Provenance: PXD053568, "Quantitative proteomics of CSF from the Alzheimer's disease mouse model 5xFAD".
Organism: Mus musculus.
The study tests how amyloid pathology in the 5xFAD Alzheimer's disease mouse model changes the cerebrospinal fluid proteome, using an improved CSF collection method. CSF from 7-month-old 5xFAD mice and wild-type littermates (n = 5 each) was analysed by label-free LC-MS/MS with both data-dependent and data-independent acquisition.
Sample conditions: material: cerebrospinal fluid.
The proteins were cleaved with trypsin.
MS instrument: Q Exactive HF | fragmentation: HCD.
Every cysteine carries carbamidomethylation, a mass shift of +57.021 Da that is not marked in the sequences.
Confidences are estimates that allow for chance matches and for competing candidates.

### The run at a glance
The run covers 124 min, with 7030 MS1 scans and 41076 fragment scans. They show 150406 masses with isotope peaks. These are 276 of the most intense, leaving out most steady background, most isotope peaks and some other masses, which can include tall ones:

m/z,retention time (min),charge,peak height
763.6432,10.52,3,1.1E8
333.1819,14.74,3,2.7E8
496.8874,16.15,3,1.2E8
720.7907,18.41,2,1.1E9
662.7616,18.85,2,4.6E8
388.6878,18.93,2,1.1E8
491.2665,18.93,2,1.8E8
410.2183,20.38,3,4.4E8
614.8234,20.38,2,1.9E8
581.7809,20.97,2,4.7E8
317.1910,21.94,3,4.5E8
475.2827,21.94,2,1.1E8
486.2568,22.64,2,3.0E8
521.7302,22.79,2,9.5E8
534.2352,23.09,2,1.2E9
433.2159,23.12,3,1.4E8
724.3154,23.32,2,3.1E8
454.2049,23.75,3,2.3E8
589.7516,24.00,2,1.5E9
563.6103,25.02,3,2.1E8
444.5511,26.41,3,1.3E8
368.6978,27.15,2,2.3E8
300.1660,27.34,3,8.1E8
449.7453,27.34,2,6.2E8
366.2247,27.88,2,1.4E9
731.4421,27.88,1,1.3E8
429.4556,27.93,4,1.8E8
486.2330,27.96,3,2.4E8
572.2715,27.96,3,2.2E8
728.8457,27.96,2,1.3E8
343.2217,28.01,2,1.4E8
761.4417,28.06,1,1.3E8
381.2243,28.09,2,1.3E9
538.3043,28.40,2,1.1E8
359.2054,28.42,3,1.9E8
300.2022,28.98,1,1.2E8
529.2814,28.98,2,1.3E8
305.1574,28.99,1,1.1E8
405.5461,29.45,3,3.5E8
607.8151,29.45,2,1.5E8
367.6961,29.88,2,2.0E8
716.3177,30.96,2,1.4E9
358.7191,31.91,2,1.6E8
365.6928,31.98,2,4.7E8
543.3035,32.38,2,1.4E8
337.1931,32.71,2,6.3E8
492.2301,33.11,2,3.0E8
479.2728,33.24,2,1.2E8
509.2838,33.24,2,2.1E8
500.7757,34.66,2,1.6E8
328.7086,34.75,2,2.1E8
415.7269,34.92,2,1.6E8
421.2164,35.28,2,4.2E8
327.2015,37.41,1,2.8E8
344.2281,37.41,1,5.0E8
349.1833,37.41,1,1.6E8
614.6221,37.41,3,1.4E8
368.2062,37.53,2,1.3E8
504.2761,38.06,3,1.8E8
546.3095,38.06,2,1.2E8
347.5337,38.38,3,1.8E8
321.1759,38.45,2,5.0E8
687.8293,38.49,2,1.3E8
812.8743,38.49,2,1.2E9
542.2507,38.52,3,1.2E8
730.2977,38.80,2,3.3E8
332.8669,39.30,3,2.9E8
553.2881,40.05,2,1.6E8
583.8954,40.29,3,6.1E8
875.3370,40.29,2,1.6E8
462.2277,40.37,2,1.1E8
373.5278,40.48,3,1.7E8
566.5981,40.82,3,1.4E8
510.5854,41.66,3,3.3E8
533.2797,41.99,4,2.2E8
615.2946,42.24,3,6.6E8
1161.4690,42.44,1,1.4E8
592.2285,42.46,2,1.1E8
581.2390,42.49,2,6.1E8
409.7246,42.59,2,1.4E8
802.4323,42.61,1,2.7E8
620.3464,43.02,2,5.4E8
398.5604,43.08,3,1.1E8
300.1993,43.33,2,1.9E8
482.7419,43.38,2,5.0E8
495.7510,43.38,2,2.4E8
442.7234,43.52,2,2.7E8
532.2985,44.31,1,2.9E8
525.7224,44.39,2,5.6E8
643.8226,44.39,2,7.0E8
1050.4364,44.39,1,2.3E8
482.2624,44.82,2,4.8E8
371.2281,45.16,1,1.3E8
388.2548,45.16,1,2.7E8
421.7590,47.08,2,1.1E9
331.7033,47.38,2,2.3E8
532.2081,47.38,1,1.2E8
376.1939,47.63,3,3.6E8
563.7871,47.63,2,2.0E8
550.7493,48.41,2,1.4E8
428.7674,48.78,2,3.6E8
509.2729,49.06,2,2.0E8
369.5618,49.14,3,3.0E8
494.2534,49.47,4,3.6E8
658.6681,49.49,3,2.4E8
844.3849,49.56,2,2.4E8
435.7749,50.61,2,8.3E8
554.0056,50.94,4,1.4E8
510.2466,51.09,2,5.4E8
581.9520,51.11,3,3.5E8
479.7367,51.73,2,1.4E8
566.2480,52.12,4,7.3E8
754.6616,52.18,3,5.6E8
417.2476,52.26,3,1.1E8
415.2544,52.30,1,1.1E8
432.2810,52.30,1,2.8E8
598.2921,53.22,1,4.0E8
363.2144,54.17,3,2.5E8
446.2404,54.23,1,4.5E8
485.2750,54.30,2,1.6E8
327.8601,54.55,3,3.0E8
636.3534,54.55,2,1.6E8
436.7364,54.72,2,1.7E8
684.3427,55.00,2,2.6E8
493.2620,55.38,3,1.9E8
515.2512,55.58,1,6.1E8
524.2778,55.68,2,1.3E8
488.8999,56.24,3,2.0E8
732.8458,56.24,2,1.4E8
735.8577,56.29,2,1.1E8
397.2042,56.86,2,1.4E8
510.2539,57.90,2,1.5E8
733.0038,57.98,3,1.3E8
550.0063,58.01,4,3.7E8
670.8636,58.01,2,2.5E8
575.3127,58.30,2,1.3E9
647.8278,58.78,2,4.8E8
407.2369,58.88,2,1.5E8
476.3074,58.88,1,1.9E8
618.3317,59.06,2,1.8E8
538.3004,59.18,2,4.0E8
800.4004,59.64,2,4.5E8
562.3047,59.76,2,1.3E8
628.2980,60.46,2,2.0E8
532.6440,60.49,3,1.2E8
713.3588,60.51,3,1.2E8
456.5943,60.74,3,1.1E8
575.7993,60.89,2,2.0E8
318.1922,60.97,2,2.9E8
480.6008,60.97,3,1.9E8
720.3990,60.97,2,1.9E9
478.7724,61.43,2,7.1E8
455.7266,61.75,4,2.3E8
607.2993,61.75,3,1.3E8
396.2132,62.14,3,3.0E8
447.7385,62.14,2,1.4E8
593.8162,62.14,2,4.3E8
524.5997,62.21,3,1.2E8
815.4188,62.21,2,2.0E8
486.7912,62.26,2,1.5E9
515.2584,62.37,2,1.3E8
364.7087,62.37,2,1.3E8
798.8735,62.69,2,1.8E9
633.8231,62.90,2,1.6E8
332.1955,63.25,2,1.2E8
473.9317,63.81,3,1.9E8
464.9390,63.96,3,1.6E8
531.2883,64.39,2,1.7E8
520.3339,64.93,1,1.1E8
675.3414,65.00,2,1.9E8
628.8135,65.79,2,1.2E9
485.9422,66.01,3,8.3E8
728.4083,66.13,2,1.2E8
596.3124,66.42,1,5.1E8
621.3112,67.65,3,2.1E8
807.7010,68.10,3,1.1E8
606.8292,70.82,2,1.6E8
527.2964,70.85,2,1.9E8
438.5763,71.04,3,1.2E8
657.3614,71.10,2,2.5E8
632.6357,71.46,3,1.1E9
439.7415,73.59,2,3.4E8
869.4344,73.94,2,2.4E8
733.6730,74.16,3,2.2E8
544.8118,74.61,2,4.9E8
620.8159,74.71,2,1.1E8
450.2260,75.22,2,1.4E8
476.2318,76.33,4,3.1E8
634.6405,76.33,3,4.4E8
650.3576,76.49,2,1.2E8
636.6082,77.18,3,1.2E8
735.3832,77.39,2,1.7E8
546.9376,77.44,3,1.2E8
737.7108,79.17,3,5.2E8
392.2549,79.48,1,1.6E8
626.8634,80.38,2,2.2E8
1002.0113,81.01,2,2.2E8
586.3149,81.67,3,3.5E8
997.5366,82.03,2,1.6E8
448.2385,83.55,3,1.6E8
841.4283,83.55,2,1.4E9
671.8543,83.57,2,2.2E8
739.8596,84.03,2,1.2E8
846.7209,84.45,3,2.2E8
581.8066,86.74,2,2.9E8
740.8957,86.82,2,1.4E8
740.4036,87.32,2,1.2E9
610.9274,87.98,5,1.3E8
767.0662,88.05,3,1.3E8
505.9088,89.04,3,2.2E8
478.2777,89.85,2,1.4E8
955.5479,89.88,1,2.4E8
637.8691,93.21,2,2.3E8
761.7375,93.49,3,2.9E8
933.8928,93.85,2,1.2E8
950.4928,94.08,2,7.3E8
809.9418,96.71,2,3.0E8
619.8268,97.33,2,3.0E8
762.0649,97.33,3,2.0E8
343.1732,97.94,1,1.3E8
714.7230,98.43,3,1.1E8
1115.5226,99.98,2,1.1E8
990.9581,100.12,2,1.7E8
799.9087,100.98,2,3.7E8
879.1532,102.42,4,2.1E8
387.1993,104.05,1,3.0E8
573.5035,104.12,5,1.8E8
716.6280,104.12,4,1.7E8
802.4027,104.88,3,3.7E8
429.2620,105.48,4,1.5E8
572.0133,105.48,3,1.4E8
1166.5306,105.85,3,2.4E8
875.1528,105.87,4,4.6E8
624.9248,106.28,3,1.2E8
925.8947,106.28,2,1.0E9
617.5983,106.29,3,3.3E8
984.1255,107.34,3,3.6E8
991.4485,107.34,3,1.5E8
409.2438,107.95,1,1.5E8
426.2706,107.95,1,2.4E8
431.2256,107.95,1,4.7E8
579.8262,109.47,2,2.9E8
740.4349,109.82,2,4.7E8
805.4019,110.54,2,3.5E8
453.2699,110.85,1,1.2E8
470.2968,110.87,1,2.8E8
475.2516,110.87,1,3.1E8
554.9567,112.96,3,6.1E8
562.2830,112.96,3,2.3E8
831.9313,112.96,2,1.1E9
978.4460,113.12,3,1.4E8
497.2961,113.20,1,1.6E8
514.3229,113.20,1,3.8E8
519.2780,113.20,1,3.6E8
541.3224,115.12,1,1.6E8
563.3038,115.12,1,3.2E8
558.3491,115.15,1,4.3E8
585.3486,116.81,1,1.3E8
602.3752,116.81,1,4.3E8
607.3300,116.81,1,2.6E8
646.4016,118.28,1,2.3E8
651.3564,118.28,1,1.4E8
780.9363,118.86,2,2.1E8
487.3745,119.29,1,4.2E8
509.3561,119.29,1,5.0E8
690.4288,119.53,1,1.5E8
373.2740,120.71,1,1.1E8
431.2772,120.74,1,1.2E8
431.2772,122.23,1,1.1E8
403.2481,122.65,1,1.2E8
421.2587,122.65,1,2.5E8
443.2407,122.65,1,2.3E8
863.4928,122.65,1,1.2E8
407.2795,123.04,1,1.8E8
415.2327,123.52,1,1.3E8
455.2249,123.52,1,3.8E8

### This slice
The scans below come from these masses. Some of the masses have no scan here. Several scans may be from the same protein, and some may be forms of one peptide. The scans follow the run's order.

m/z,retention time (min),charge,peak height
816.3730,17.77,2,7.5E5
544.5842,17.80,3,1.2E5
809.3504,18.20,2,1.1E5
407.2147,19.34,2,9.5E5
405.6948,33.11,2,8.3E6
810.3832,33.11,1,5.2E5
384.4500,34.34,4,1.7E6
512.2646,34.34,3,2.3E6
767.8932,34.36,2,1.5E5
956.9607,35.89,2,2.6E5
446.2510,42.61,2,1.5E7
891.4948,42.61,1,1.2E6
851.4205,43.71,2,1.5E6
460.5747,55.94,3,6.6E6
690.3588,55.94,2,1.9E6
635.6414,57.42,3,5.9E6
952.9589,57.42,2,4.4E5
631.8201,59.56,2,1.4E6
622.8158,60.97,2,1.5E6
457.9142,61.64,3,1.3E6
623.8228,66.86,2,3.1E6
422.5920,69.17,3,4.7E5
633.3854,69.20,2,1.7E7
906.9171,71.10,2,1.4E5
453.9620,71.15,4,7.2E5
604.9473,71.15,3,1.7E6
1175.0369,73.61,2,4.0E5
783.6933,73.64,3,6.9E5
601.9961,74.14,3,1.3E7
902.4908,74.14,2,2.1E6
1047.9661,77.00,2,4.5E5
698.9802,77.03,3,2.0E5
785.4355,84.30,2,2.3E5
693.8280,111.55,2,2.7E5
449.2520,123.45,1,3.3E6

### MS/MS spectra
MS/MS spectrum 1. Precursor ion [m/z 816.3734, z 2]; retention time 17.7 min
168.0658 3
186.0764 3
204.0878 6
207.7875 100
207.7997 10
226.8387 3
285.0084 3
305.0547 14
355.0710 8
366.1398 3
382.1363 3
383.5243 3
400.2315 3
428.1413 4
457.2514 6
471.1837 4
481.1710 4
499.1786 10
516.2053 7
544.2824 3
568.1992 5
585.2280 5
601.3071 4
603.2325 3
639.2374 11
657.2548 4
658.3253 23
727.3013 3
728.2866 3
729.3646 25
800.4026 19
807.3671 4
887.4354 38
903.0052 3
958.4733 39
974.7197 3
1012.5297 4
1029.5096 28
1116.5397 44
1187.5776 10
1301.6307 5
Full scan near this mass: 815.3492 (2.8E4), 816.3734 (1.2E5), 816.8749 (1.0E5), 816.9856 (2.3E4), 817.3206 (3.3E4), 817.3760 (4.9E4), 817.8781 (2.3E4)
Matched peaks: 400.23 (y3); 457.25 (y4); 544.28 (y5); 601.31 (y6); 658.33 (y7); 729.36 (y8); 800.40 (y9); 887.44 (y10); 958.47 (y11); 1029.51 (y12); 1116.54 (y13); 1187.58 (y14); 1301.63 (y15); 516.21 (b6); 603.23 (b7); 428.14 (b5-NH3); 499.18 (b6-NH3); 585.23 (b7-H2O); 657.25 (b8-NH3); 727.30 (b9-H2O); 728.29 (b9-NH3); 807.37 (precursor-H2O^2+)
First choice: GGTDNASAASAAGGSGPQR
ID confidence: firm
Runners-up: none close

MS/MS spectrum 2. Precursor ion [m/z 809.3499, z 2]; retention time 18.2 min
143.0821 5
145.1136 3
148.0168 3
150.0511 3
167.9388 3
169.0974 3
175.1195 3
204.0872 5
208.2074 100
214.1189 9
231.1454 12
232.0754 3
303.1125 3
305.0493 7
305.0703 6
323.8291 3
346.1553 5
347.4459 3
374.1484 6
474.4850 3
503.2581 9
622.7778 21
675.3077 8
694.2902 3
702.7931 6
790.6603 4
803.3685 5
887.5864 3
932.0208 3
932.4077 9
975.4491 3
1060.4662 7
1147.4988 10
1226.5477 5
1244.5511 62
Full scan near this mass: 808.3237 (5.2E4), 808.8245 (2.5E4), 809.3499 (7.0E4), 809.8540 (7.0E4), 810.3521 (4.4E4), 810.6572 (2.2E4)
Matched peaks: 175.12 (y1); 503.26 (y5); 675.31 (y7); 803.37 (y8); 932.41 (y9); 1060.47 (y11); 1147.50 (y12); 1244.55 (y13); 622.78 (y13^2+); 702.79 (y14^2+); 143.08 (b2); 214.12 (b3); 374.15 (b4); 1226.55 (y13-H2O); 694.29 (y14-NH3^2+); 346.16 (a4); 232.08 (internal-AC); 303.11 (internal-AAC)
First choice: AAACPSGAEQGDAAGER
ID confidence: firm
Runners-up: none close

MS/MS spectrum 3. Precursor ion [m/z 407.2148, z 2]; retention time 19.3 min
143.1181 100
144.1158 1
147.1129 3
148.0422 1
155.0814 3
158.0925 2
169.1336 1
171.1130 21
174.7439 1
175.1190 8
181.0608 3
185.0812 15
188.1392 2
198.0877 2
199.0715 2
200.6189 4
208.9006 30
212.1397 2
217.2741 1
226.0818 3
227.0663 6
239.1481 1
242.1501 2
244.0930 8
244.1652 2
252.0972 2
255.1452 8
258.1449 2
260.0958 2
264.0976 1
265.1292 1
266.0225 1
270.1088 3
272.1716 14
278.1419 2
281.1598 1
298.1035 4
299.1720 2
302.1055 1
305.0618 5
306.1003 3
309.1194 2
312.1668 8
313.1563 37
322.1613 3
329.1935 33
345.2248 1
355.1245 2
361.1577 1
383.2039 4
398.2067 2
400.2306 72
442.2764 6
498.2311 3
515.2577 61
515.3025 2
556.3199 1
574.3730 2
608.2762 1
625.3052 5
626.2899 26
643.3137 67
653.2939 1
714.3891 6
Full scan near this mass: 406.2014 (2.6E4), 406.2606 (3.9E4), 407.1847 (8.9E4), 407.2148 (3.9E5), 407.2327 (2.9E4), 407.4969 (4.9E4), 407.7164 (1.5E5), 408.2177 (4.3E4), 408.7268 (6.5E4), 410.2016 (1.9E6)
Matched peaks: 175.12 (y1); 272.17 (y2); 329.19 (y3); 400.23 (y4); 200.62 (y4^2+); 515.26 (y5); 643.31 (y6); 322.16 (y6^2+); 171.11 (b2); 299.17 (b3); 158.09 (y1-NH3); 255.15 (y2-NH3); 312.17 (y3-NH3); 383.20 (y4-NH3); 498.23 (y5-NH3); 625.31 (y6-H2O); 626.29 (y6-NH3); 313.16 (y6-H2O^2+); 281.16 (b3-H2O); 143.12 (a2); 398.21 (precursor-H2O^2+); 155.08 (internal-GP); 242.15 (internal-LQ); 244.09 (internal-QD)
First choice: GLQDAGPR
ID confidence: firm
Runners-up: none close

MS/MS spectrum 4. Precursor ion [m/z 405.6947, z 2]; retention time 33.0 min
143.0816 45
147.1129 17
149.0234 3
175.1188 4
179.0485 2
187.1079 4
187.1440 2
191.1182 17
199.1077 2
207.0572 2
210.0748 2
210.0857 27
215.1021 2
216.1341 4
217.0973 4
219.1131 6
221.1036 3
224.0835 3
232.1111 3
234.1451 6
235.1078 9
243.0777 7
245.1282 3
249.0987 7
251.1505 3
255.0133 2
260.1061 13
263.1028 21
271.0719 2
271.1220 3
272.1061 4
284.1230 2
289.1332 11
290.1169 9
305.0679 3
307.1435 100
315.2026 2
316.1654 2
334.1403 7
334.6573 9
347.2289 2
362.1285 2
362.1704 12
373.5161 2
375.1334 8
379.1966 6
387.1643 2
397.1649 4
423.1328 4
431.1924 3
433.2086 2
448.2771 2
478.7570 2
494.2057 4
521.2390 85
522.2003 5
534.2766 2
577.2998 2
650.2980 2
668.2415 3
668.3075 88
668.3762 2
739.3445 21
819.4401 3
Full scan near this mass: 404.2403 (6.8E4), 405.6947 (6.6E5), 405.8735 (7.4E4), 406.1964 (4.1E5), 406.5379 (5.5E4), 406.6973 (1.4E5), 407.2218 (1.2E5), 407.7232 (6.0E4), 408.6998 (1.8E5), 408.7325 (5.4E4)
Matched peaks: 147.11 (y1); 307.14 (y2); 521.24 (y4); 668.31 (y5); 334.66 (y5^2+); 739.34 (y6); 143.08 (b2); 289.13 (y2-H2O); 290.12 (y2-NH3); 650.30 (y5-H2O); 387.16 (b4-H2O); 187.11 (internal-DV-CO); 191.12 (internal-AF-CO); 215.10 (internal-DV); 219.11 (internal-AF); 232.11 (internal-VC-CO); 235.11 (internal-FD-CO); 260.11 (internal-VC); 263.10 (internal-FD); 334.14 (internal-AFD); 362.17 (internal-FDV); 375.13 (internal-DVC); 433.21 (internal-AFDV); 522.20 (internal-FDVC)
First choice: AAFDVCK
ID confidence: firm
Runners-up: none close

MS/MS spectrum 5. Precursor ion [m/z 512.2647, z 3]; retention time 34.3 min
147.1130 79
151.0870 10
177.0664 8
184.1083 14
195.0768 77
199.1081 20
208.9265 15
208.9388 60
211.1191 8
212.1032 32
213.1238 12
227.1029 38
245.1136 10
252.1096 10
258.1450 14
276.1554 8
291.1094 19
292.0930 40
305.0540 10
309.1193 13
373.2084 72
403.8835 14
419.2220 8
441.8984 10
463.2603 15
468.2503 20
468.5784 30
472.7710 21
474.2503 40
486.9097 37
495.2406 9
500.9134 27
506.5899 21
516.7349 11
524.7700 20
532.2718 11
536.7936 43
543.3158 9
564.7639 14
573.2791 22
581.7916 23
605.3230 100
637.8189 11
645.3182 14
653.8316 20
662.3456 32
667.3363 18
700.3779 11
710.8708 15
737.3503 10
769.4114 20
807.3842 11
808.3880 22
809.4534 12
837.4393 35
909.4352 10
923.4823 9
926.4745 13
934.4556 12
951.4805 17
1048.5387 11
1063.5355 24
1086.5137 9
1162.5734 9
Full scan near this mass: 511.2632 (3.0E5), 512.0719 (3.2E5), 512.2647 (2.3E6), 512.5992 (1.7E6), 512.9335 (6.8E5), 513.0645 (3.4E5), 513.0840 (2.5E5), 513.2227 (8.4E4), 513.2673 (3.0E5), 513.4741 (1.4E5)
Matched peaks: 147.11 (y1); 276.16 (y2); 373.21 (y3); 543.32 (y5); 769.41 (y7); 463.26 (y8^2+); 536.79 (y9^2+); 605.32 (y10^2+); 403.88 (y10^3+); 662.35 (y11^2+); 441.90 (y11^3+); 710.87 (y12^2+); 474.25 (y12^3+); 212.10 (b2); 1162.57 (b10); 581.79 (b10^2+); 258.15 (y2-H2O); 653.83 (y11-NH3^2+); 195.08 (b2-NH3); 309.12 (b3-NH3); 516.73 (b9-NH3^2+); 573.28 (b10-NH3^2+); 184.11 (a2); 506.59 (precursor-NH3^3+); 199.11 (internal-PE-CO); 227.10 (internal-PE); 252.11 (internal-NH)
First choice: NPNHFRPEGLPEK
ID confidence: firm
Runners-up: none close

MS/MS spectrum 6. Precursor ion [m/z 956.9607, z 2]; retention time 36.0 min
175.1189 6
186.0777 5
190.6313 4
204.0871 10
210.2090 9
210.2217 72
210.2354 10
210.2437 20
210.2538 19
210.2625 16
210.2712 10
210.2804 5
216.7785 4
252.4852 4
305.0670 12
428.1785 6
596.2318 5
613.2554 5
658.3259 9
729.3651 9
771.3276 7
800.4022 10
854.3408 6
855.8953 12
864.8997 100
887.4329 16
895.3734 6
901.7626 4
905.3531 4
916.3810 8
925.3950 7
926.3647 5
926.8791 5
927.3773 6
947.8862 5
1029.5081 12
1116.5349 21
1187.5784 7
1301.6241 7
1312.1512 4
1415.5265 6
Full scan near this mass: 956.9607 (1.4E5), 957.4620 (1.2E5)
Compared with scan 1, this peptide measures about 281.17 Da heavier. The peaks in common include that scan's y7, y8, y9, y10, y12, y13, y14 and y15.
Matched peaks: 175.12 (y1); 658.33 (y7); 729.37 (y8); 800.40 (y9); 887.43 (y10); 1029.51 (y12); 1116.53 (y13); 1187.58 (y14); 1301.62 (y15); 864.90 (y20^2+); 855.90 (y20-H2O^2+); 428.18 (internal-PGGTD)
First choice: ALPGGTDNASAASAAGGSGPQR
ID confidence: good
Runners-up: none close

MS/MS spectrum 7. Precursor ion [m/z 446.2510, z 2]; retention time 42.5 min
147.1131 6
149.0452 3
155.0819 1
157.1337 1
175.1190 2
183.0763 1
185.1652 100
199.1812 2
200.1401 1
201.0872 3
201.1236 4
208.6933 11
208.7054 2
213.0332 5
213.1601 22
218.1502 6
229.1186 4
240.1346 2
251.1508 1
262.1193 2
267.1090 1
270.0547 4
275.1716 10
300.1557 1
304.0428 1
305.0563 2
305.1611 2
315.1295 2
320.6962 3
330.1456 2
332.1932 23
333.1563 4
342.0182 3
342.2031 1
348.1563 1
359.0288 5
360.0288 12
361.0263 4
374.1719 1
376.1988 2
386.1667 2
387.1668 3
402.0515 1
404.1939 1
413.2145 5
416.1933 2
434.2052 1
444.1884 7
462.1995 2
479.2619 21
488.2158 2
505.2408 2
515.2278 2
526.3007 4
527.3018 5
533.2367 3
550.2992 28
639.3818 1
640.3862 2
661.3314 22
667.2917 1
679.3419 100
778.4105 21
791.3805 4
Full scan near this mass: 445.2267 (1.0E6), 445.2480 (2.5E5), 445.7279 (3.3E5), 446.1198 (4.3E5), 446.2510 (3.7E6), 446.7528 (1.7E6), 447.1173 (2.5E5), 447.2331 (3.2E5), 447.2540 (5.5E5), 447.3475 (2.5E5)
Matched peaks: 147.11 (y1); 218.15 (y2); 275.17 (y3); 332.19 (y4); 479.26 (y5); 240.13 (y5^2+); 550.30 (y6); 679.34 (y7); 778.41 (y8); 213.16 (b2); 342.20 (b3); 200.14 (y2-H2O); 201.12 (y2-NH3); 661.33 (y7-H2O); 185.17 (a2); 183.08 (internal-EA-H2O); 201.09 (internal-EA); 229.12 (internal-VE); 262.12 (internal-FGG); 300.16 (internal-VEA); 330.15 (internal-EAF-H2O); 333.16 (internal-AFGG); 348.16 (internal-EAF)
First choice: LVEAFGGAK
ID confidence: firm
Runners-up: none close

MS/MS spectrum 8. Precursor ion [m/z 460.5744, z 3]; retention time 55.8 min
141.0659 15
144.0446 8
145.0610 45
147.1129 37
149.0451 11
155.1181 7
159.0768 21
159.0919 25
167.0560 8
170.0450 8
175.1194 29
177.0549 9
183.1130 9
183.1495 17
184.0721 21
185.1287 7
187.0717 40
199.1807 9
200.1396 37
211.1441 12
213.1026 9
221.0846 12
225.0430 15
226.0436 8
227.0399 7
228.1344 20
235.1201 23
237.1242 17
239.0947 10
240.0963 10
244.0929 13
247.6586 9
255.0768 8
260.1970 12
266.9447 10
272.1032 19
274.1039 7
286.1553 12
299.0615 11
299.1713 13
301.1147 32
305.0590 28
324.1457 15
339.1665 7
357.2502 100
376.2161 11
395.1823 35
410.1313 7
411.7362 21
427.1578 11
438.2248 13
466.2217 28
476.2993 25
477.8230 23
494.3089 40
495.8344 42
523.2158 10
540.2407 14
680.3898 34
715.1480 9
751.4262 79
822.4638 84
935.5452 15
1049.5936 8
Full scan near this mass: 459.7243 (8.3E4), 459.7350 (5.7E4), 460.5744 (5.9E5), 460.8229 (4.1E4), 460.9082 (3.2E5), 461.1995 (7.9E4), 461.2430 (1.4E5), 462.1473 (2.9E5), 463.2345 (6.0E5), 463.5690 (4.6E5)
Matched peaks: 147.11 (y1); 260.20 (y2); 357.25 (y3); 494.31 (y4); 247.66 (y4^2+); 680.39 (y5); 751.43 (y6); 376.22 (y6^2+); 822.46 (y7); 411.74 (y7^2+); 935.55 (y8); 1049.59 (y9); 145.06 (b2); 476.30 (y4-H2O); 184.07 (b3-H2O); 427.16 (b5-H2O); 540.24 (b6-H2O); 159.08 (internal-GE-CO); 183.15 (internal-PI-CO); 185.13 (internal-LA); 187.07 (internal-GE); 200.14 (internal-NL-CO); 211.14 (internal-PI); 228.13 (internal-NL); 235.12 (internal-HP); 244.09 (internal-EN); 274.10 (internal-SGE); 299.17 (internal-NLA); 301.11 (internal-GEN); 324.15 (internal-WH); 395.18 (internal-AWH); 466.22 (internal-AAWH); 159.09 (imm W)
First choice: GSGENLAAWHPIK
ID confidence: firm
Runners-up: none close

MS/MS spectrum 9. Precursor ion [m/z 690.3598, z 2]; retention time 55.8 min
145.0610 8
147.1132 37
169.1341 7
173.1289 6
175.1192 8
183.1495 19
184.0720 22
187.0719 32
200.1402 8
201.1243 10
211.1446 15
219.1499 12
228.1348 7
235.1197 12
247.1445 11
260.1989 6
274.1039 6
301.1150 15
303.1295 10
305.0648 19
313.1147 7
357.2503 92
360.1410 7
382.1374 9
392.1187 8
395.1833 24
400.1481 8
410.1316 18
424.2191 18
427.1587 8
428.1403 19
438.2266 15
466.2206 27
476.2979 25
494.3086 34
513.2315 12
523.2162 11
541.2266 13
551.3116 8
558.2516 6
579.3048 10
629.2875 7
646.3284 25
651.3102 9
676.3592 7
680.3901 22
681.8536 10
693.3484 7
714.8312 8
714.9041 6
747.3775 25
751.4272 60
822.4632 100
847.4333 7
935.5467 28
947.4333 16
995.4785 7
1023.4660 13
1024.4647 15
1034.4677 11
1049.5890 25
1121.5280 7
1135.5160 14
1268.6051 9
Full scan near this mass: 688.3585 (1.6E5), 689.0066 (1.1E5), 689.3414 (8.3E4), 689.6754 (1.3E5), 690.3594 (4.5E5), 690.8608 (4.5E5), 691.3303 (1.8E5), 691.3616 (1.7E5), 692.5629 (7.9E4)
Same neutral mass as scan 8, at another charge and at about the same time. The peaks in common include scan 8's y2, y3, y4, y5, y6, y7, y8 and y9.
Matched peaks: 147.11 (y1); 260.20 (y2); 357.25 (y3); 494.31 (y4); 680.39 (y5); 751.43 (y6); 822.46 (y7); 935.55 (y8); 1049.59 (y9); 145.06 (b2); 558.25 (b6); 629.29 (b7); 1023.47 (b10); 476.30 (y4-H2O); 184.07 (b3-H2O); 313.11 (b4-H2O); 427.16 (b5-H2O); 428.14 (b5-NH3); 541.23 (b6-NH3); 183.15 (internal-PI-CO); 187.07 (internal-GE); 200.14 (internal-NL-CO); 211.14 (internal-PI); 228.13 (internal-NL); 235.12 (internal-HP); 274.10 (internal-SGE); 301.12 (internal-GEN); 395.18 (internal-AWH); 466.22 (internal-AAWH); 1024.46 (b10 iso1)
First choice: GSGENLAAWHPIK
ID confidence: firm
Runners-up: none close

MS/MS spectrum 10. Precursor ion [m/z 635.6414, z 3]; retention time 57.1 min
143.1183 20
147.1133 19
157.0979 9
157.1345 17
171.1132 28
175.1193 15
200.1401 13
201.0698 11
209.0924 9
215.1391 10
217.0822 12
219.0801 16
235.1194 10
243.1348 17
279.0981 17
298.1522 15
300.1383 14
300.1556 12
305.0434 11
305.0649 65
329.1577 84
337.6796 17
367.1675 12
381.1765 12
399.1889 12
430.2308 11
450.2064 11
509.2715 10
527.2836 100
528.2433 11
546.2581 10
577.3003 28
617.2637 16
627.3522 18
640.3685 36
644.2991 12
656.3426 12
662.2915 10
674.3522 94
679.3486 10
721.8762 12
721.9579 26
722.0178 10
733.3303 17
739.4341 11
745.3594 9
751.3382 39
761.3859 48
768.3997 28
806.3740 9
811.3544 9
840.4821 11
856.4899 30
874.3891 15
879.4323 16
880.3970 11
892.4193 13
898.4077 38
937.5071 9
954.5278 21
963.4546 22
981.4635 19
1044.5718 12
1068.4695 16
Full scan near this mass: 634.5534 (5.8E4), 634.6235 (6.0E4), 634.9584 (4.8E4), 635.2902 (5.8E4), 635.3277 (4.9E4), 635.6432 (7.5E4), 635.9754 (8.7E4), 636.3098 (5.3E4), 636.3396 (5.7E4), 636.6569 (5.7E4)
Matched peaks: 147.11 (y1); 577.30 (y5); 674.35 (y6); 337.68 (y6^2+); 761.39 (y7); 171.11 (b2); 300.16 (b3); 679.35 (b6); 981.46 (b10); 806.37 (b16^2+); 656.34 (y6-H2O); 892.42 (b9-H2O); 963.45 (b10-H2O); 143.12 (a2); 381.18 (internal-PPDA); 528.24 (internal-PPDAF)
First choice: VAELEHGSSAYSPPDAFK
ID confidence: firm
Runners-up: none close

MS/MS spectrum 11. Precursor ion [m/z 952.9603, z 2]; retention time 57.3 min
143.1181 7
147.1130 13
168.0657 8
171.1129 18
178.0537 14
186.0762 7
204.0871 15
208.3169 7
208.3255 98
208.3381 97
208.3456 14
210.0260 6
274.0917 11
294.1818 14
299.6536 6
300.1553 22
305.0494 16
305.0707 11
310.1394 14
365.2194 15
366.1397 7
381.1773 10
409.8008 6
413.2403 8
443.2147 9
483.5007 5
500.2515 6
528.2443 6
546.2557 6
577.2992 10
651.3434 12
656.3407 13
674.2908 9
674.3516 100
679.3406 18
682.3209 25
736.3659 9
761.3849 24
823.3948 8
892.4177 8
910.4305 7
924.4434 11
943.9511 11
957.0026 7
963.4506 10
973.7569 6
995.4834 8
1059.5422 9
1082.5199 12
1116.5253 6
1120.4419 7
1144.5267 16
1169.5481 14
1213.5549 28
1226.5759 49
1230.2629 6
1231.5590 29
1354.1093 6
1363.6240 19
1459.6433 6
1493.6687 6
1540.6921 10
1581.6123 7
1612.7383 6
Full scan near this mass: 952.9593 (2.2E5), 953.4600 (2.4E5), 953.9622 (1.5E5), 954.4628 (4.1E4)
The same neutral mass as scan 10, at another charge and at about the same time. The peaks in common include that scan's b2, b3, b6, y1, y5, y6 and y7.
Matched peaks: 147.11 (y1); 294.18 (y2); 365.22 (y3); 577.30 (y5); 674.35 (y6); 761.38 (y7); 924.44 (y8); 995.48 (y9); 1082.52 (y10); 1169.55 (y11); 1226.58 (y12); 1363.62 (y13); 682.32 (y13^2+); 171.11 (b2); 300.16 (b3); 413.24 (b4); 679.34 (b6); 736.37 (b7); 823.39 (b8); 910.43 (b9); 1144.53 (b11); 1231.56 (b12); 1540.69 (b15); 656.34 (y6-H2O); 892.42 (b9-H2O); 963.45 (b10-H2O); 1213.55 (b12-H2O); 143.12 (a2); 651.34 (a6); 943.95 (precursor-H2O^2+); 310.14 (internal-PPD); 381.18 (internal-PPDA); 443.21 (internal-AELE); 528.24 (internal-PPDAF)
First choice: VAELEHGSSAYSPPDAFK
ID confidence: firm
Runners-up: none close

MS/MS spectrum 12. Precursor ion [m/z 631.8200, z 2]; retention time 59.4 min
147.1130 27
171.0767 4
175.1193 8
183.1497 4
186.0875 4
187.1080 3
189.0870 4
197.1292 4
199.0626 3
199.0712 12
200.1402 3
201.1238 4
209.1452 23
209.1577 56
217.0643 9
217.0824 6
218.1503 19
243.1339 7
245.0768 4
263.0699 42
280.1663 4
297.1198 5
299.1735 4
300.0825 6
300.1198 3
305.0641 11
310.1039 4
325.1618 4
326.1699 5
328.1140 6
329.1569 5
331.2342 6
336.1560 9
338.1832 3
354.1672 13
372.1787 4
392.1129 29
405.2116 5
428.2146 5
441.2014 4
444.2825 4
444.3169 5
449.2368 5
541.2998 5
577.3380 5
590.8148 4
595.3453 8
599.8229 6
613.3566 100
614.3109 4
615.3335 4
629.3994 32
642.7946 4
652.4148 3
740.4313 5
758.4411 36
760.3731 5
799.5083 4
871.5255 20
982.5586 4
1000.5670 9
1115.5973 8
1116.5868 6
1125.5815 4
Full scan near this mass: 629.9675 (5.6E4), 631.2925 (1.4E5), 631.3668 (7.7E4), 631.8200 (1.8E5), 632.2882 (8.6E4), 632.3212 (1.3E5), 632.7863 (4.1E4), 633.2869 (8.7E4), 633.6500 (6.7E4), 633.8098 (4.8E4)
Matched peaks: 147.11 (y1); 218.15 (y2); 331.23 (y3); 444.32 (y4); 629.40 (y6); 758.44 (y7); 871.53 (y8); 1000.57 (y9); 1115.60 (y10); 263.07 (b2); 392.11 (b3); 200.14 (y2-H2O); 201.12 (y2-NH3); 740.43 (y7-H2O); 982.56 (y9-H2O); 199.07 (b2-CH4SO); 328.11 (b3-CH4SO); 441.20 (b4-CH4SO); 599.82 (precursor-CH4SO^2+); 299.17 (internal-GQL); 354.17 (internal-ELE-H2O); 372.18 (internal-ELE); 428.21 (internal-LEGQ)
First choice: M[Oxidation]DELEGQLLAK
ID confidence: firm
Runners-up: none close

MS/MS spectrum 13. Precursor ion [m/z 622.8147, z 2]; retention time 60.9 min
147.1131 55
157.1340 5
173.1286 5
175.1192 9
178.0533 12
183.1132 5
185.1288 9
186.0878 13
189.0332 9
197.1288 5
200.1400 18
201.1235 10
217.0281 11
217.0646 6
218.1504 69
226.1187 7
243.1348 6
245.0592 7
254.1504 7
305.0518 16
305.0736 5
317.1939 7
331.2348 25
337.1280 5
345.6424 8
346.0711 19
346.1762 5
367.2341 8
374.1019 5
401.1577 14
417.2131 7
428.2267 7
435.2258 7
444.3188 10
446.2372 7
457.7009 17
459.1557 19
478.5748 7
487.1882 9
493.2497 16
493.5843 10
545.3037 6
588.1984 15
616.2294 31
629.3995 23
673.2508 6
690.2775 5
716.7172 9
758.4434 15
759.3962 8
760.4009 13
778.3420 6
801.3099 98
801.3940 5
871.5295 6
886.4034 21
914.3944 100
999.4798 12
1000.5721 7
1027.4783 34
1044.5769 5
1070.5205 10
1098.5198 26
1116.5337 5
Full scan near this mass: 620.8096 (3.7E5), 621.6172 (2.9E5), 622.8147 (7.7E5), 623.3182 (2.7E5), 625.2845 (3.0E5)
Against scan 12, the neutral mass is about 18.01 Da lighter. The peaks in common include scan 12's y1, y2, y3, y4, y6, y7, y8 and y9. Shifted by that mass: that scan's b2 to 245.06, b3 to 374.10.
Matched peaks: 147.11 (y1); 218.15 (y2); 331.23 (y3); 444.32 (y4); 629.40 (y6); 758.44 (y7); 871.53 (y8); 1000.57 (y9); 245.06 (b2); 374.10 (b3); 487.19 (b4); 616.23 (b5); 673.25 (b6); 801.31 (b7); 914.39 (b8); 1027.48 (b9); 1098.52 (b10); 200.14 (y2-H2O); 201.12 (y2-NH3); 217.06 (a2); 886.40 (a8); 999.48 (a9); 1070.52 (a10); 157.13 (internal-LA-CO); 185.13 (internal-LA); 186.09 (internal-GQ); 243.13 (internal-EL)
First choice: M[Oxidation]D[Dehydrated]ELEGQLLAK
ID confidence: good
Runners-up: none close

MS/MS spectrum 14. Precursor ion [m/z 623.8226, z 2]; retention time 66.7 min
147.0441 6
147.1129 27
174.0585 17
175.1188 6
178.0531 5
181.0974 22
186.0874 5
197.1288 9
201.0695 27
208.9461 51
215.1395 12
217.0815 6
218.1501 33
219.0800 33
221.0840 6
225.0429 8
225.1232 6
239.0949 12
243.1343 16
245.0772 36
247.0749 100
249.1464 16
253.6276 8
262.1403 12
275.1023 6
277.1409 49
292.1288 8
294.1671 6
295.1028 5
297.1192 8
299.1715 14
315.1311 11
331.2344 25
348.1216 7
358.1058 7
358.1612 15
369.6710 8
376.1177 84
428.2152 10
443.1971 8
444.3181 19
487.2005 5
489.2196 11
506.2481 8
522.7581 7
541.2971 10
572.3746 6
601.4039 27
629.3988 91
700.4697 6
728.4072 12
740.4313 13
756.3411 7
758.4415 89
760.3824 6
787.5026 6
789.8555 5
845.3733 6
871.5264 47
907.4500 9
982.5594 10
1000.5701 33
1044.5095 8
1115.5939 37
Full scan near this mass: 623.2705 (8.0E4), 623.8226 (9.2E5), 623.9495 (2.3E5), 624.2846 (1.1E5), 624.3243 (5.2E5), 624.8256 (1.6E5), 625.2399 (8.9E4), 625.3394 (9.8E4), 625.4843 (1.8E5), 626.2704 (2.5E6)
Against scan 12, this peptide measures about 15.99 Da lighter. Recurring here: scan 12's y2, y3, y4, y6, y7, y8, y9 and y10. Moved by the same mass: scan 12's b2 to 247.07, b3 to 376.12.
Matched peaks: 147.11 (y1); 218.15 (y2); 331.23 (y3); 444.32 (y4); 572.37 (y5); 629.40 (y6); 758.44 (y7); 871.53 (y8); 1000.57 (y9); 1115.59 (y10); 247.07 (b2); 376.12 (b3); 740.43 (y7-H2O); 982.56 (y9-H2O); 358.11 (b3-H2O); 219.08 (a2); 348.12 (a3); 186.09 (internal-GQ); 215.14 (internal-EL-CO); 217.08 (internal-DE-CO); 225.12 (internal-EL-H2O); 243.13 (internal-EL); 245.08 (internal-DE); 297.12 (internal-EGQ-H2O); 299.17 (internal-GQL); 315.13 (internal-EGQ); 358.16 (internal-DEL); 428.22 (internal-LEGQ); 487.20 (internal-DELE)
First choice: MDELEGQLLAK
ID confidence: firm
Runners-up: none close

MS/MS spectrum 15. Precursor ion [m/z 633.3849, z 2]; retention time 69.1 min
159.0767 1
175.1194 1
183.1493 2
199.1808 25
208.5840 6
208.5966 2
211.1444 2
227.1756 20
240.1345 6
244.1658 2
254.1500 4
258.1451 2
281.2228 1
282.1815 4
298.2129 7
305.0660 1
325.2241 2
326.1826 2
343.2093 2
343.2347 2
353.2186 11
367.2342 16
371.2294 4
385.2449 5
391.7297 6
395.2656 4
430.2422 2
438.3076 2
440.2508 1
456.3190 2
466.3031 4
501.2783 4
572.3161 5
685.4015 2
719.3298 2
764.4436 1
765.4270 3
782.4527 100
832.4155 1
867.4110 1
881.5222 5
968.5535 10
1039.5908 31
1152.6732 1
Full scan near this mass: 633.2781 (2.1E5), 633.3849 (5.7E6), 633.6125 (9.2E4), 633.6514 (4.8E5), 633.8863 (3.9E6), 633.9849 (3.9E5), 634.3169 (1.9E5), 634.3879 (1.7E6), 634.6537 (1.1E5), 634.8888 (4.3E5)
Matched peaks: 175.12 (y1); 343.21 (y3); 430.24 (y4); 501.28 (y5); 572.32 (y6); 685.40 (y7); 782.45 (y8); 391.73 (y8^2+); 881.52 (y9); 968.55 (y10); 1039.59 (y11); 1152.67 (y12); 227.18 (b2); 298.21 (b3); 385.24 (b4); 326.18 (y3-NH3); 764.44 (y8-H2O); 765.43 (y8-NH3); 367.23 (b4-H2O); 466.30 (b5-H2O); 199.18 (a2); 159.08 (internal-AS); 183.15 (internal-PL-CO); 211.14 (internal-PL); 240.13 (internal-ASV-H2O); 258.15 (internal-ASV); 282.18 (internal-PLA); 353.22 (internal-PLAA); 371.23 (internal-IASV); 440.25 (internal-PLAAS)
First choice: IIASVPLAASPAR
ID confidence: firm
Runners-up: none close

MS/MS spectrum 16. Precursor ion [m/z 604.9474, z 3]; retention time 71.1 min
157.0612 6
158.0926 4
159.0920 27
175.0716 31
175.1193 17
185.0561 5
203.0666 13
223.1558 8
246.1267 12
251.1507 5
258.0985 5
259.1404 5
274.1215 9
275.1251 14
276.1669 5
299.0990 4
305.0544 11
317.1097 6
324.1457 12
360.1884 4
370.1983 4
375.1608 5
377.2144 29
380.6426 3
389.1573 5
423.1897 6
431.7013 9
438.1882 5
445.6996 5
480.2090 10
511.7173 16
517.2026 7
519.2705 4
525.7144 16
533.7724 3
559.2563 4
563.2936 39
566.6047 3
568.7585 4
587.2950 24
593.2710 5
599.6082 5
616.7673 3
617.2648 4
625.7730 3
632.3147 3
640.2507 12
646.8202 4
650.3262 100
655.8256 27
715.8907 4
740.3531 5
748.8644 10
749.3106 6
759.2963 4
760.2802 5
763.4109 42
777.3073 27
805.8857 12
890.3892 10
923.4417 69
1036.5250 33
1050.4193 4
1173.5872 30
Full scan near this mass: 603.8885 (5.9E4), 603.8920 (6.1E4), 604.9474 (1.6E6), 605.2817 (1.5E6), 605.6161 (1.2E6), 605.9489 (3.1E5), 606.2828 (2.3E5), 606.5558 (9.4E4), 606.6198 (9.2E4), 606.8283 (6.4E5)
Matched peaks: 175.12 (y1); 276.17 (y2); 377.21 (y3); 563.29 (y4); 650.33 (y5); 763.41 (y6); 923.44 (y7); 1036.53 (y8); 1173.59 (y9); 587.30 (y9^2+); 655.83 (y10^2+); 748.86 (y11^2+); 805.89 (y12^2+); 566.60 (y13^3+); 203.07 (b2); 317.11 (b3); 640.25 (b5); 777.31 (b6); 389.16 (b6^2+); 890.39 (b7); 445.70 (b7^2+); 1050.42 (b8); 525.71 (b8^2+); 625.77 (b10^2+); 158.09 (y1-NH3); 259.14 (y2-NH3); 360.19 (y3-NH3); 632.31 (y5-H2O); 646.82 (y10-H2O^2+); 740.35 (y11-NH3^2+); 185.06 (b2-H2O); 299.10 (b3-H2O); 759.30 (b6-H2O); 760.28 (b6-NH3); 380.64 (b6-NH3^2+); 517.20 (b8-NH3^2+); 616.77 (b10-H2O^2+); 617.26 (b10-NH3^2+); 175.07 (a2); 749.31 (a6); 223.16 (internal-HI-CO); 246.13 (internal-IC-CO); 251.15 (internal-HI); 274.12 (internal-IC); 275.13 (internal-HH); 324.15 (internal-WH); 438.19 (internal-NWH); 159.09 (imm W)
First choice: DSNWHHICISWTTR
ID confidence: firm
Runners-up: none close

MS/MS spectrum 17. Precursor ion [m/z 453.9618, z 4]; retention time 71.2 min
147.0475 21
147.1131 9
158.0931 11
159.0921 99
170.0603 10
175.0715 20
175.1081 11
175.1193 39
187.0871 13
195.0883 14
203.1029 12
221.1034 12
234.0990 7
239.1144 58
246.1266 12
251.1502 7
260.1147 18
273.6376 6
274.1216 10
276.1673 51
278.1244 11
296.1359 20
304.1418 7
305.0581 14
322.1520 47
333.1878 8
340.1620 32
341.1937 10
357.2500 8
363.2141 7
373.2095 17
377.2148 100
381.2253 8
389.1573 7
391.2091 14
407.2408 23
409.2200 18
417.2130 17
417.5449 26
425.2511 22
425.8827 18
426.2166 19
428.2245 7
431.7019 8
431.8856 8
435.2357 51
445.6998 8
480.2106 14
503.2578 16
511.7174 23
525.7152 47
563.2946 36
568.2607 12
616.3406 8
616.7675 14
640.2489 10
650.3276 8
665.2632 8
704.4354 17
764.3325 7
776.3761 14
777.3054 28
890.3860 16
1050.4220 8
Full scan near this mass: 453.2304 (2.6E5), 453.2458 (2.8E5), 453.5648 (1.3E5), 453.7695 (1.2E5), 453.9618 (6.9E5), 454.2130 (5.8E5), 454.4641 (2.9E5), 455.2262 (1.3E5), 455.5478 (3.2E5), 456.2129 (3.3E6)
Same neutral mass as scan 16, at another charge and at about the same time. Recurring here: scan 16's b7^2+, b8, b8^2+, y1, y2, y3, y4 and y5.
Matched peaks: 175.12 (y1); 276.17 (y2); 377.21 (y3); 563.29 (y4); 650.33 (y5); 640.25 (b5); 777.31 (b6); 389.16 (b6^2+); 890.39 (b7); 445.70 (b7^2+); 1050.42 (b8); 525.72 (b8^2+); 158.09 (y1-NH3); 273.64 (y4-NH3^2+); 616.77 (b10-H2O^2+); 175.07 (a2); 175.11 (internal-TT-CO); 203.10 (internal-TT); 246.13 (internal-IC-CO); 251.15 (internal-HI); 274.12 (internal-IC); 159.09 (imm W)
First choice: DSNWHHICISWTTR
ID confidence: firm
Runners-up: none close

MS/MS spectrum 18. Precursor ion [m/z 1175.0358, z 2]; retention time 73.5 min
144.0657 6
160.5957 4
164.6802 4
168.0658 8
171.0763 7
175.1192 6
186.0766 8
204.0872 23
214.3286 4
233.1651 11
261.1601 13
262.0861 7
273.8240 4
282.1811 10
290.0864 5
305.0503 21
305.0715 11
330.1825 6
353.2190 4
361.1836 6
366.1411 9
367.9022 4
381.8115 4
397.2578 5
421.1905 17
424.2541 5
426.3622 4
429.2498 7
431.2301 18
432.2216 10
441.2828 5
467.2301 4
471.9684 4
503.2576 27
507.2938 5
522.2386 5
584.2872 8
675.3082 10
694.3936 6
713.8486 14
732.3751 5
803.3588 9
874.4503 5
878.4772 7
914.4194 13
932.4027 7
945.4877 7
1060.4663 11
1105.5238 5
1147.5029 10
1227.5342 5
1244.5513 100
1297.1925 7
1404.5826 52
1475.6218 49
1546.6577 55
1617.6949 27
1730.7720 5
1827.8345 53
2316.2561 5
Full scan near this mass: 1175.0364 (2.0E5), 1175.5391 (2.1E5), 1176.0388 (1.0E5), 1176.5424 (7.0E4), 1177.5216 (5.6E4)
Against scan 2, this peptide measures about 731.37 Da heavier. The peaks in common include scan 2's y1, y5, y7, y8, y9, y11, y12 and y13. Shifted by that mass: that scan's b2 to 874.45 (b8 here), b3 to 945.49 (b9 here), b4 to 1105.52 (b10 here).
Matched peaks: 175.12 (y1); 361.18 (y3); 432.22 (y4); 503.26 (y5); 675.31 (y7); 803.36 (y8); 932.40 (y9); 1060.47 (y11); 1147.50 (y12); 1244.55 (y13); 1404.58 (y14); 1475.62 (y15); 1546.66 (y16); 1617.69 (y17); 1730.77 (y18); 1827.83 (y19); 914.42 (y19^2+); 261.16 (b2); 421.19 (b3); 522.24 (b4); 732.38 (b6); 874.45 (b8); 945.49 (b9); 1105.52 (b10); 1227.53 (y13-NH3); 233.17 (a2); 262.09 (internal-CT); 282.18 (internal-PLA); 353.22 (internal-PLAA); 424.25 (internal-PLAAA); 584.29 (internal-PLAAAC)
First choice: FLCTPLAAACPSGAEQGDAAGER
ID confidence: firm
Runners-up: none close

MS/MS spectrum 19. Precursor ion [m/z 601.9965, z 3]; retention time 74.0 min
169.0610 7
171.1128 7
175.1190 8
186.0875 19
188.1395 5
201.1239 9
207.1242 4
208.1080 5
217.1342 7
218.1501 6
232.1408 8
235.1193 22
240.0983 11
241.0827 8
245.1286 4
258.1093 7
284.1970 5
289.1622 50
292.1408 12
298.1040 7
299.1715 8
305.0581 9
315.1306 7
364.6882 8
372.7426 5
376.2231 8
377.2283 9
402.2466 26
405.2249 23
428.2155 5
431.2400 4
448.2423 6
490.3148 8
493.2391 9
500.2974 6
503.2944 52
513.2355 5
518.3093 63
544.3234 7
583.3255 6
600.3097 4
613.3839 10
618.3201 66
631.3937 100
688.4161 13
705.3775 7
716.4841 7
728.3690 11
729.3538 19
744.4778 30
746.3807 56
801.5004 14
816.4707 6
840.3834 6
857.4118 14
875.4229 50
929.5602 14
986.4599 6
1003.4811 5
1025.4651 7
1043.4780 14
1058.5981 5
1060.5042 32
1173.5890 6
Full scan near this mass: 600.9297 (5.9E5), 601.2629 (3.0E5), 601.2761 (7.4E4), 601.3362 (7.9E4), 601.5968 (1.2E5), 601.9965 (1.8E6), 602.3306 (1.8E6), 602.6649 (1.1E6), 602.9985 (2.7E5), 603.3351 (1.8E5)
Matched peaks: 175.12 (y1); 232.14 (y2); 289.16 (y3); 402.25 (y4); 503.29 (y5); 618.32 (y6); 746.38 (y7); 875.42 (y8); 1003.48 (y9); 1060.50 (y10); 1173.59 (y11); 235.12 (b2); 292.14 (b3); 405.22 (b4); 518.31 (b5); 631.39 (b6); 744.48 (b7); 372.74 (b7^2+); 801.50 (b8); 929.56 (b9); 1058.60 (b10); 600.31 (y6-H2O); 728.37 (y7-H2O); 729.35 (y7-NH3); 364.69 (y7-H2O^2+); 857.41 (y8-H2O); 986.46 (y9-NH3); 493.24 (y9-H2O^2+); 1043.48 (y10-NH3); 500.30 (b5-H2O); 613.38 (b6-H2O); 207.12 (a2); 377.23 (a4); 490.31 (a5); 716.48 (a7); 171.11 (internal-GI); 186.09 (internal-GQ); 240.10 (internal-QE-H2O); 258.11 (internal-QE); 284.20 (internal-GIL); 299.17 (internal-LGQ); 315.13 (internal-GQE); 428.22 (internal-LGQE)
First choice: PHGILILGQEQDTLGGR
ID confidence: firm
Runners-up: none close

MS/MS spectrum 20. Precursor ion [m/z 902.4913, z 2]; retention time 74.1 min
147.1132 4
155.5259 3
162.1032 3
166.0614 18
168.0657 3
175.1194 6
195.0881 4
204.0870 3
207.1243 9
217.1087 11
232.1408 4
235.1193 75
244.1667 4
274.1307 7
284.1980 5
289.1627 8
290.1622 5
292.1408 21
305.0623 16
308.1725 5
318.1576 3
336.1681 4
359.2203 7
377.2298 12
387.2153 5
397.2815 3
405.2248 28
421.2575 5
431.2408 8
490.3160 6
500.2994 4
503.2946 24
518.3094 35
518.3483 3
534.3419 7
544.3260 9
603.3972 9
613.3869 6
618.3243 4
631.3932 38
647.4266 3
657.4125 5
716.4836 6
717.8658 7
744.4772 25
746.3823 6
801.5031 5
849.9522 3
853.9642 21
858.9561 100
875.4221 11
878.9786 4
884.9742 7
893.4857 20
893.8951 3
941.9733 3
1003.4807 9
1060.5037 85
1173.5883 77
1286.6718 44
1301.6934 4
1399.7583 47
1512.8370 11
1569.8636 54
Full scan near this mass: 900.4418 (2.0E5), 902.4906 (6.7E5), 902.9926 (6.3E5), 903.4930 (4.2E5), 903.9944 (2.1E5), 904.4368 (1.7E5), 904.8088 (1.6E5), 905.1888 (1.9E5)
The same neutral mass as scan 19, at another charge and at about the same time. Shared peaks include that scan's y3, y5, y6, y7, y8, y9, y10 and y11.
Matched peaks: 175.12 (y1); 232.14 (y2); 289.16 (y3); 503.29 (y5); 618.32 (y6); 746.38 (y7); 875.42 (y8); 1003.48 (y9); 1060.50 (y10); 1173.59 (y11); 1286.67 (y12); 1399.76 (y13); 1512.84 (y14); 1569.86 (y15); 853.96 (y16^2+); 235.12 (b2); 292.14 (b3); 405.22 (b4); 518.31 (b5); 631.39 (b6); 744.48 (b7); 801.50 (b8); 1301.69 (b12); 217.11 (b2-H2O); 274.13 (b3-H2O); 387.22 (b4-H2O); 500.30 (b5-H2O); 613.39 (b6-H2O); 207.12 (a2); 377.23 (a4); 490.32 (a5); 603.40 (a6); 716.48 (a7); 893.49 (precursor-H2O^2+); 195.09 (internal-HG); 284.20 (internal-GIL); 308.17 (internal-HGI); 397.28 (internal-GILI); 421.26 (internal-HGIL)
First choice: PHGILILGQEQDTLGGR
ID confidence: firm
Runners-up: none close

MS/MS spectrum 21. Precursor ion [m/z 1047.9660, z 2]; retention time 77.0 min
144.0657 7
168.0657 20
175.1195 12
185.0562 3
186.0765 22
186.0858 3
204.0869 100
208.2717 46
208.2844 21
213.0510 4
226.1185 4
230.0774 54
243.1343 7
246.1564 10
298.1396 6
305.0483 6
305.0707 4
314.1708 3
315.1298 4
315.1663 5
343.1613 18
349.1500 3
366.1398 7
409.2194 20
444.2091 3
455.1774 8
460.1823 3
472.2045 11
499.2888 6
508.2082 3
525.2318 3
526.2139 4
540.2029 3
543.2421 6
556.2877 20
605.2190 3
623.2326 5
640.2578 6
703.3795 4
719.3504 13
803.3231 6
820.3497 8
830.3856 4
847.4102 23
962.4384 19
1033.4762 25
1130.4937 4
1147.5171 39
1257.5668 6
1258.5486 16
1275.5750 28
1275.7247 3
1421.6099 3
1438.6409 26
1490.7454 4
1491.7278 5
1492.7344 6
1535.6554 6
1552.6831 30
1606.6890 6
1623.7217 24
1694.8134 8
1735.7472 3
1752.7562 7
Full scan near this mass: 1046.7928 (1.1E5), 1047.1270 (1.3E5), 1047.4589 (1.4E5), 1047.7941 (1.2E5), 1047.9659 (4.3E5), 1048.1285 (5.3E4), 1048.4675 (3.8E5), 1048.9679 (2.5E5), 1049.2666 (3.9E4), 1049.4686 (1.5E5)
Matched peaks: 175.12 (y1); 246.16 (y2); 409.22 (y3); 556.29 (y4); 719.35 (y5); 847.41 (y6); 962.44 (y7); 1033.48 (y8); 1147.52 (y9); 1275.58 (y10); 1438.64 (y11); 1552.68 (y12); 1623.72 (y13); 1752.76 (y14); 230.08 (b2); 343.16 (b3); 472.20 (b4); 543.24 (b5); 820.35 (b7); 830.39 (y6-NH3); 1130.49 (y9-NH3); 1257.57 (y10-H2O); 1258.55 (y10-NH3); 1421.61 (y11-NH3); 1535.66 (y12-NH3); 1606.69 (y13-NH3); 1735.75 (y14-NH3); 213.05 (b2-NH3); 455.18 (b4-NH3); 525.23 (b5-H2O); 526.21 (b5-NH3); 640.26 (b6-NH3); 803.32 (b7-NH3); 315.17 (a3); 444.21 (a4); 186.09 (internal-AN); 243.13 (internal-LE); 314.17 (internal-LEA); 315.13 (internal-EAN); 349.15 (internal-ANY)
First choice: DNLEANYQNADQYFYAR
ID confidence: firm
Runners-up: none close

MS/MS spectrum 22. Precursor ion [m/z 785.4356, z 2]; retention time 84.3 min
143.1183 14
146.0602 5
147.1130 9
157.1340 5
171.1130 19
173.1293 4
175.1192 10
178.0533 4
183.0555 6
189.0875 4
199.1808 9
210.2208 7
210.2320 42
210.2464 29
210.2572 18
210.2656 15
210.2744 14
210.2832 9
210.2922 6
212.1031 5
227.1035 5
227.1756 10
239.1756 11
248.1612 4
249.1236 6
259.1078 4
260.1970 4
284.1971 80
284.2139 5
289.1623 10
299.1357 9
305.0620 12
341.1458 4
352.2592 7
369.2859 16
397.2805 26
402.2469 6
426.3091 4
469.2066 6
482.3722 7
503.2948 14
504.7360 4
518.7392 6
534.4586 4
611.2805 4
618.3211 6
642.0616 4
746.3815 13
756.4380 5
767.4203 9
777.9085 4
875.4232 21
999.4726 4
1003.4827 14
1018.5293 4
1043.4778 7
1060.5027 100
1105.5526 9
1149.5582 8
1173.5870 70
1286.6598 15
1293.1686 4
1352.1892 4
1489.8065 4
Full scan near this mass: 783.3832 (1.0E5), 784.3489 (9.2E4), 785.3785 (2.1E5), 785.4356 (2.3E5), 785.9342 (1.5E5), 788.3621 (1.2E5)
Compared with scan 19, this peptide measures about 234.11 Da lighter. Recurring here: that scan's y4, y5, y6, y7, y8, y9, y10 and y11. Shifted by that mass: scan 19's b4 to 171.11 (b2 here), b5 to 284.20 (b3 here), b6 to 397.28 (b4 here).
Matched peaks: 175.12 (y1); 289.16 (y3); 402.25 (y4); 503.29 (y5); 618.32 (y6); 746.38 (y7); 875.42 (y8); 1003.48 (y9); 1060.50 (y10); 1173.59 (y11); 1286.66 (y12); 171.11 (b2); 284.20 (b3); 397.28 (b4); 1043.48 (y10-NH3); 143.12 (a2); 369.29 (a4); 199.18 (internal-IL-CO); 227.18 (internal-IL)
First choice: GILILGQEQDTLGGR
ID confidence: firm
Runners-up: none close

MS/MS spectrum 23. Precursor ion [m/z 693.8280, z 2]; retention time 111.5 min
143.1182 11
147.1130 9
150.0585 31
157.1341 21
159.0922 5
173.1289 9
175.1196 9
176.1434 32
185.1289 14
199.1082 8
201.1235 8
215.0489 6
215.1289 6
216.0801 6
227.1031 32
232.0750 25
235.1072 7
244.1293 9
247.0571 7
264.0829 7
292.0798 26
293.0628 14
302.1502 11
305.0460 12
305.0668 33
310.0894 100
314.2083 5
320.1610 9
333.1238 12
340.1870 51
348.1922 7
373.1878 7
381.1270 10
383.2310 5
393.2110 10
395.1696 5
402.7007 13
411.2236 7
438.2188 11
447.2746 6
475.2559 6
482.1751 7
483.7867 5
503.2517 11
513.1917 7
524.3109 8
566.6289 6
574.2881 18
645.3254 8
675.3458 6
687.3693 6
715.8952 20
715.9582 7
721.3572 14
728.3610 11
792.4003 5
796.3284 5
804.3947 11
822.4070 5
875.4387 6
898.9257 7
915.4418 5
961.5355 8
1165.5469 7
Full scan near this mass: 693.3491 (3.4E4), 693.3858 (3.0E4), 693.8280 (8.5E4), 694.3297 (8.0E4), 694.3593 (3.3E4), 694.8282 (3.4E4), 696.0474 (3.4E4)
Matched peaks: 150.06 (y1); 310.09 (y2); 381.13 (y3); 482.18 (y4); 185.13 (b2); 411.22 (b4); 524.31 (b5); 687.37 (b6); 292.08 (y2-H2O); 393.21 (b4-H2O); 157.13 (a2); 383.23 (a4); 302.15 (internal-AFT-H2O); 320.16 (internal-AFT); 333.12 (internal-TAC); 340.19 (internal-LPE); 348.19 (internal-LYA); 503.25 (internal-PELY); 574.29 (internal-PELYA); 721.36 (internal-PELYAF)
First choice: ALPELYAFTACM
ID confidence: firm
Runners-up: none close

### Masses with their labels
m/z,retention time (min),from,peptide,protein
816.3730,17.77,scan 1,GGTDNASAASAAGGSGPQR,Nptxr
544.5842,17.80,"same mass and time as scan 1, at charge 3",GGTDNASAASAAGGSGPQR,Nptxr
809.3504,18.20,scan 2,AAACPSGAEQGDAAGER,Nptxr
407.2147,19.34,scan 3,GLQDAGPR,Nptxr
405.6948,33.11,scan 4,AAFDVCK,Nptxr
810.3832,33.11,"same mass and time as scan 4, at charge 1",AAFDVCK,Nptxr
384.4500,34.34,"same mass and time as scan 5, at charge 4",NPNHFRPEGLPEK,Saa4
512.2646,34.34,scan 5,NPNHFRPEGLPEK,Saa4
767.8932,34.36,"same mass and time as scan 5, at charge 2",NPNHFRPEGLPEK,Saa4
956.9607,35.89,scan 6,ALPGGTDNASAASAAGGSGPQR,Nptxr
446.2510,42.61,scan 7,LVEAFGGAK,Nptxr
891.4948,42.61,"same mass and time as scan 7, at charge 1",LVEAFGGAK,Nptxr
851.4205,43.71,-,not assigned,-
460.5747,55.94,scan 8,GSGENLAAWHPIK,Nptxr
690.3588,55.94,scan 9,GSGENLAAWHPIK,Nptxr
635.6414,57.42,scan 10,VAELEHGSSAYSPPDAFK,Nptxr
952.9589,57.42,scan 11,VAELEHGSSAYSPPDAFK,Nptxr
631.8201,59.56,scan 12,M[Oxidation]DELEGQLLAK,a variant or close relative of Nptxr
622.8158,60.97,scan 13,M[Oxidation]D[Dehydrated]ELEGQLLAK,a variant or close relative of Nptxr
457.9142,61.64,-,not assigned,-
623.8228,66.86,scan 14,MDELEGQLLAK,a variant or close relative of Nptxr
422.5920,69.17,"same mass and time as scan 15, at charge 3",IIASVPLAASPAR,Nptxr
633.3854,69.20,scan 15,IIASVPLAASPAR,Nptxr
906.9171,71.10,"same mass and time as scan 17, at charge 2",DSNWHHICISWTTR,Nptxr
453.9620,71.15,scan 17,DSNWHHICISWTTR,Nptxr
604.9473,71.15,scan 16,DSNWHHICISWTTR,Nptxr
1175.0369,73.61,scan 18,FLCTPLAAACPSGAEQGDAAGER,Nptxr
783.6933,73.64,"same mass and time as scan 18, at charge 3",FLCTPLAAACPSGAEQGDAAGER,Nptxr
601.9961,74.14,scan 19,PHGILILGQEQDTLGGR,Nptxr
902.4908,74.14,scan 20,PHGILILGQEQDTLGGR,Nptxr
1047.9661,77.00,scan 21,DNLEANYQNADQYFYAR,Saa4
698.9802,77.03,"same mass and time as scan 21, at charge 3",DNLEANYQNADQYFYAR,Saa4
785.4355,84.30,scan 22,GILILGQEQDTLGGR,Nptxr
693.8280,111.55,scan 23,ALPELYAFTACM,Nptxr
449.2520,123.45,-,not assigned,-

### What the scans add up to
- Scans 1, 2, 3, 4, 6, 7, 8, 9, 10, 11, 12, 13, 14, 15, 16, 17, 18, 19, 20, 22 and 23: 15 peptides of Neuronal pentraxin receptor (Nptxr, Q99J85) or of its close relatives.
- Scans 5 and 21: 2 peptides of Serum amyloid A-4 protein (Saa4, P31532). These scans cover residues 41-57 and 117-129 of its 130 residues.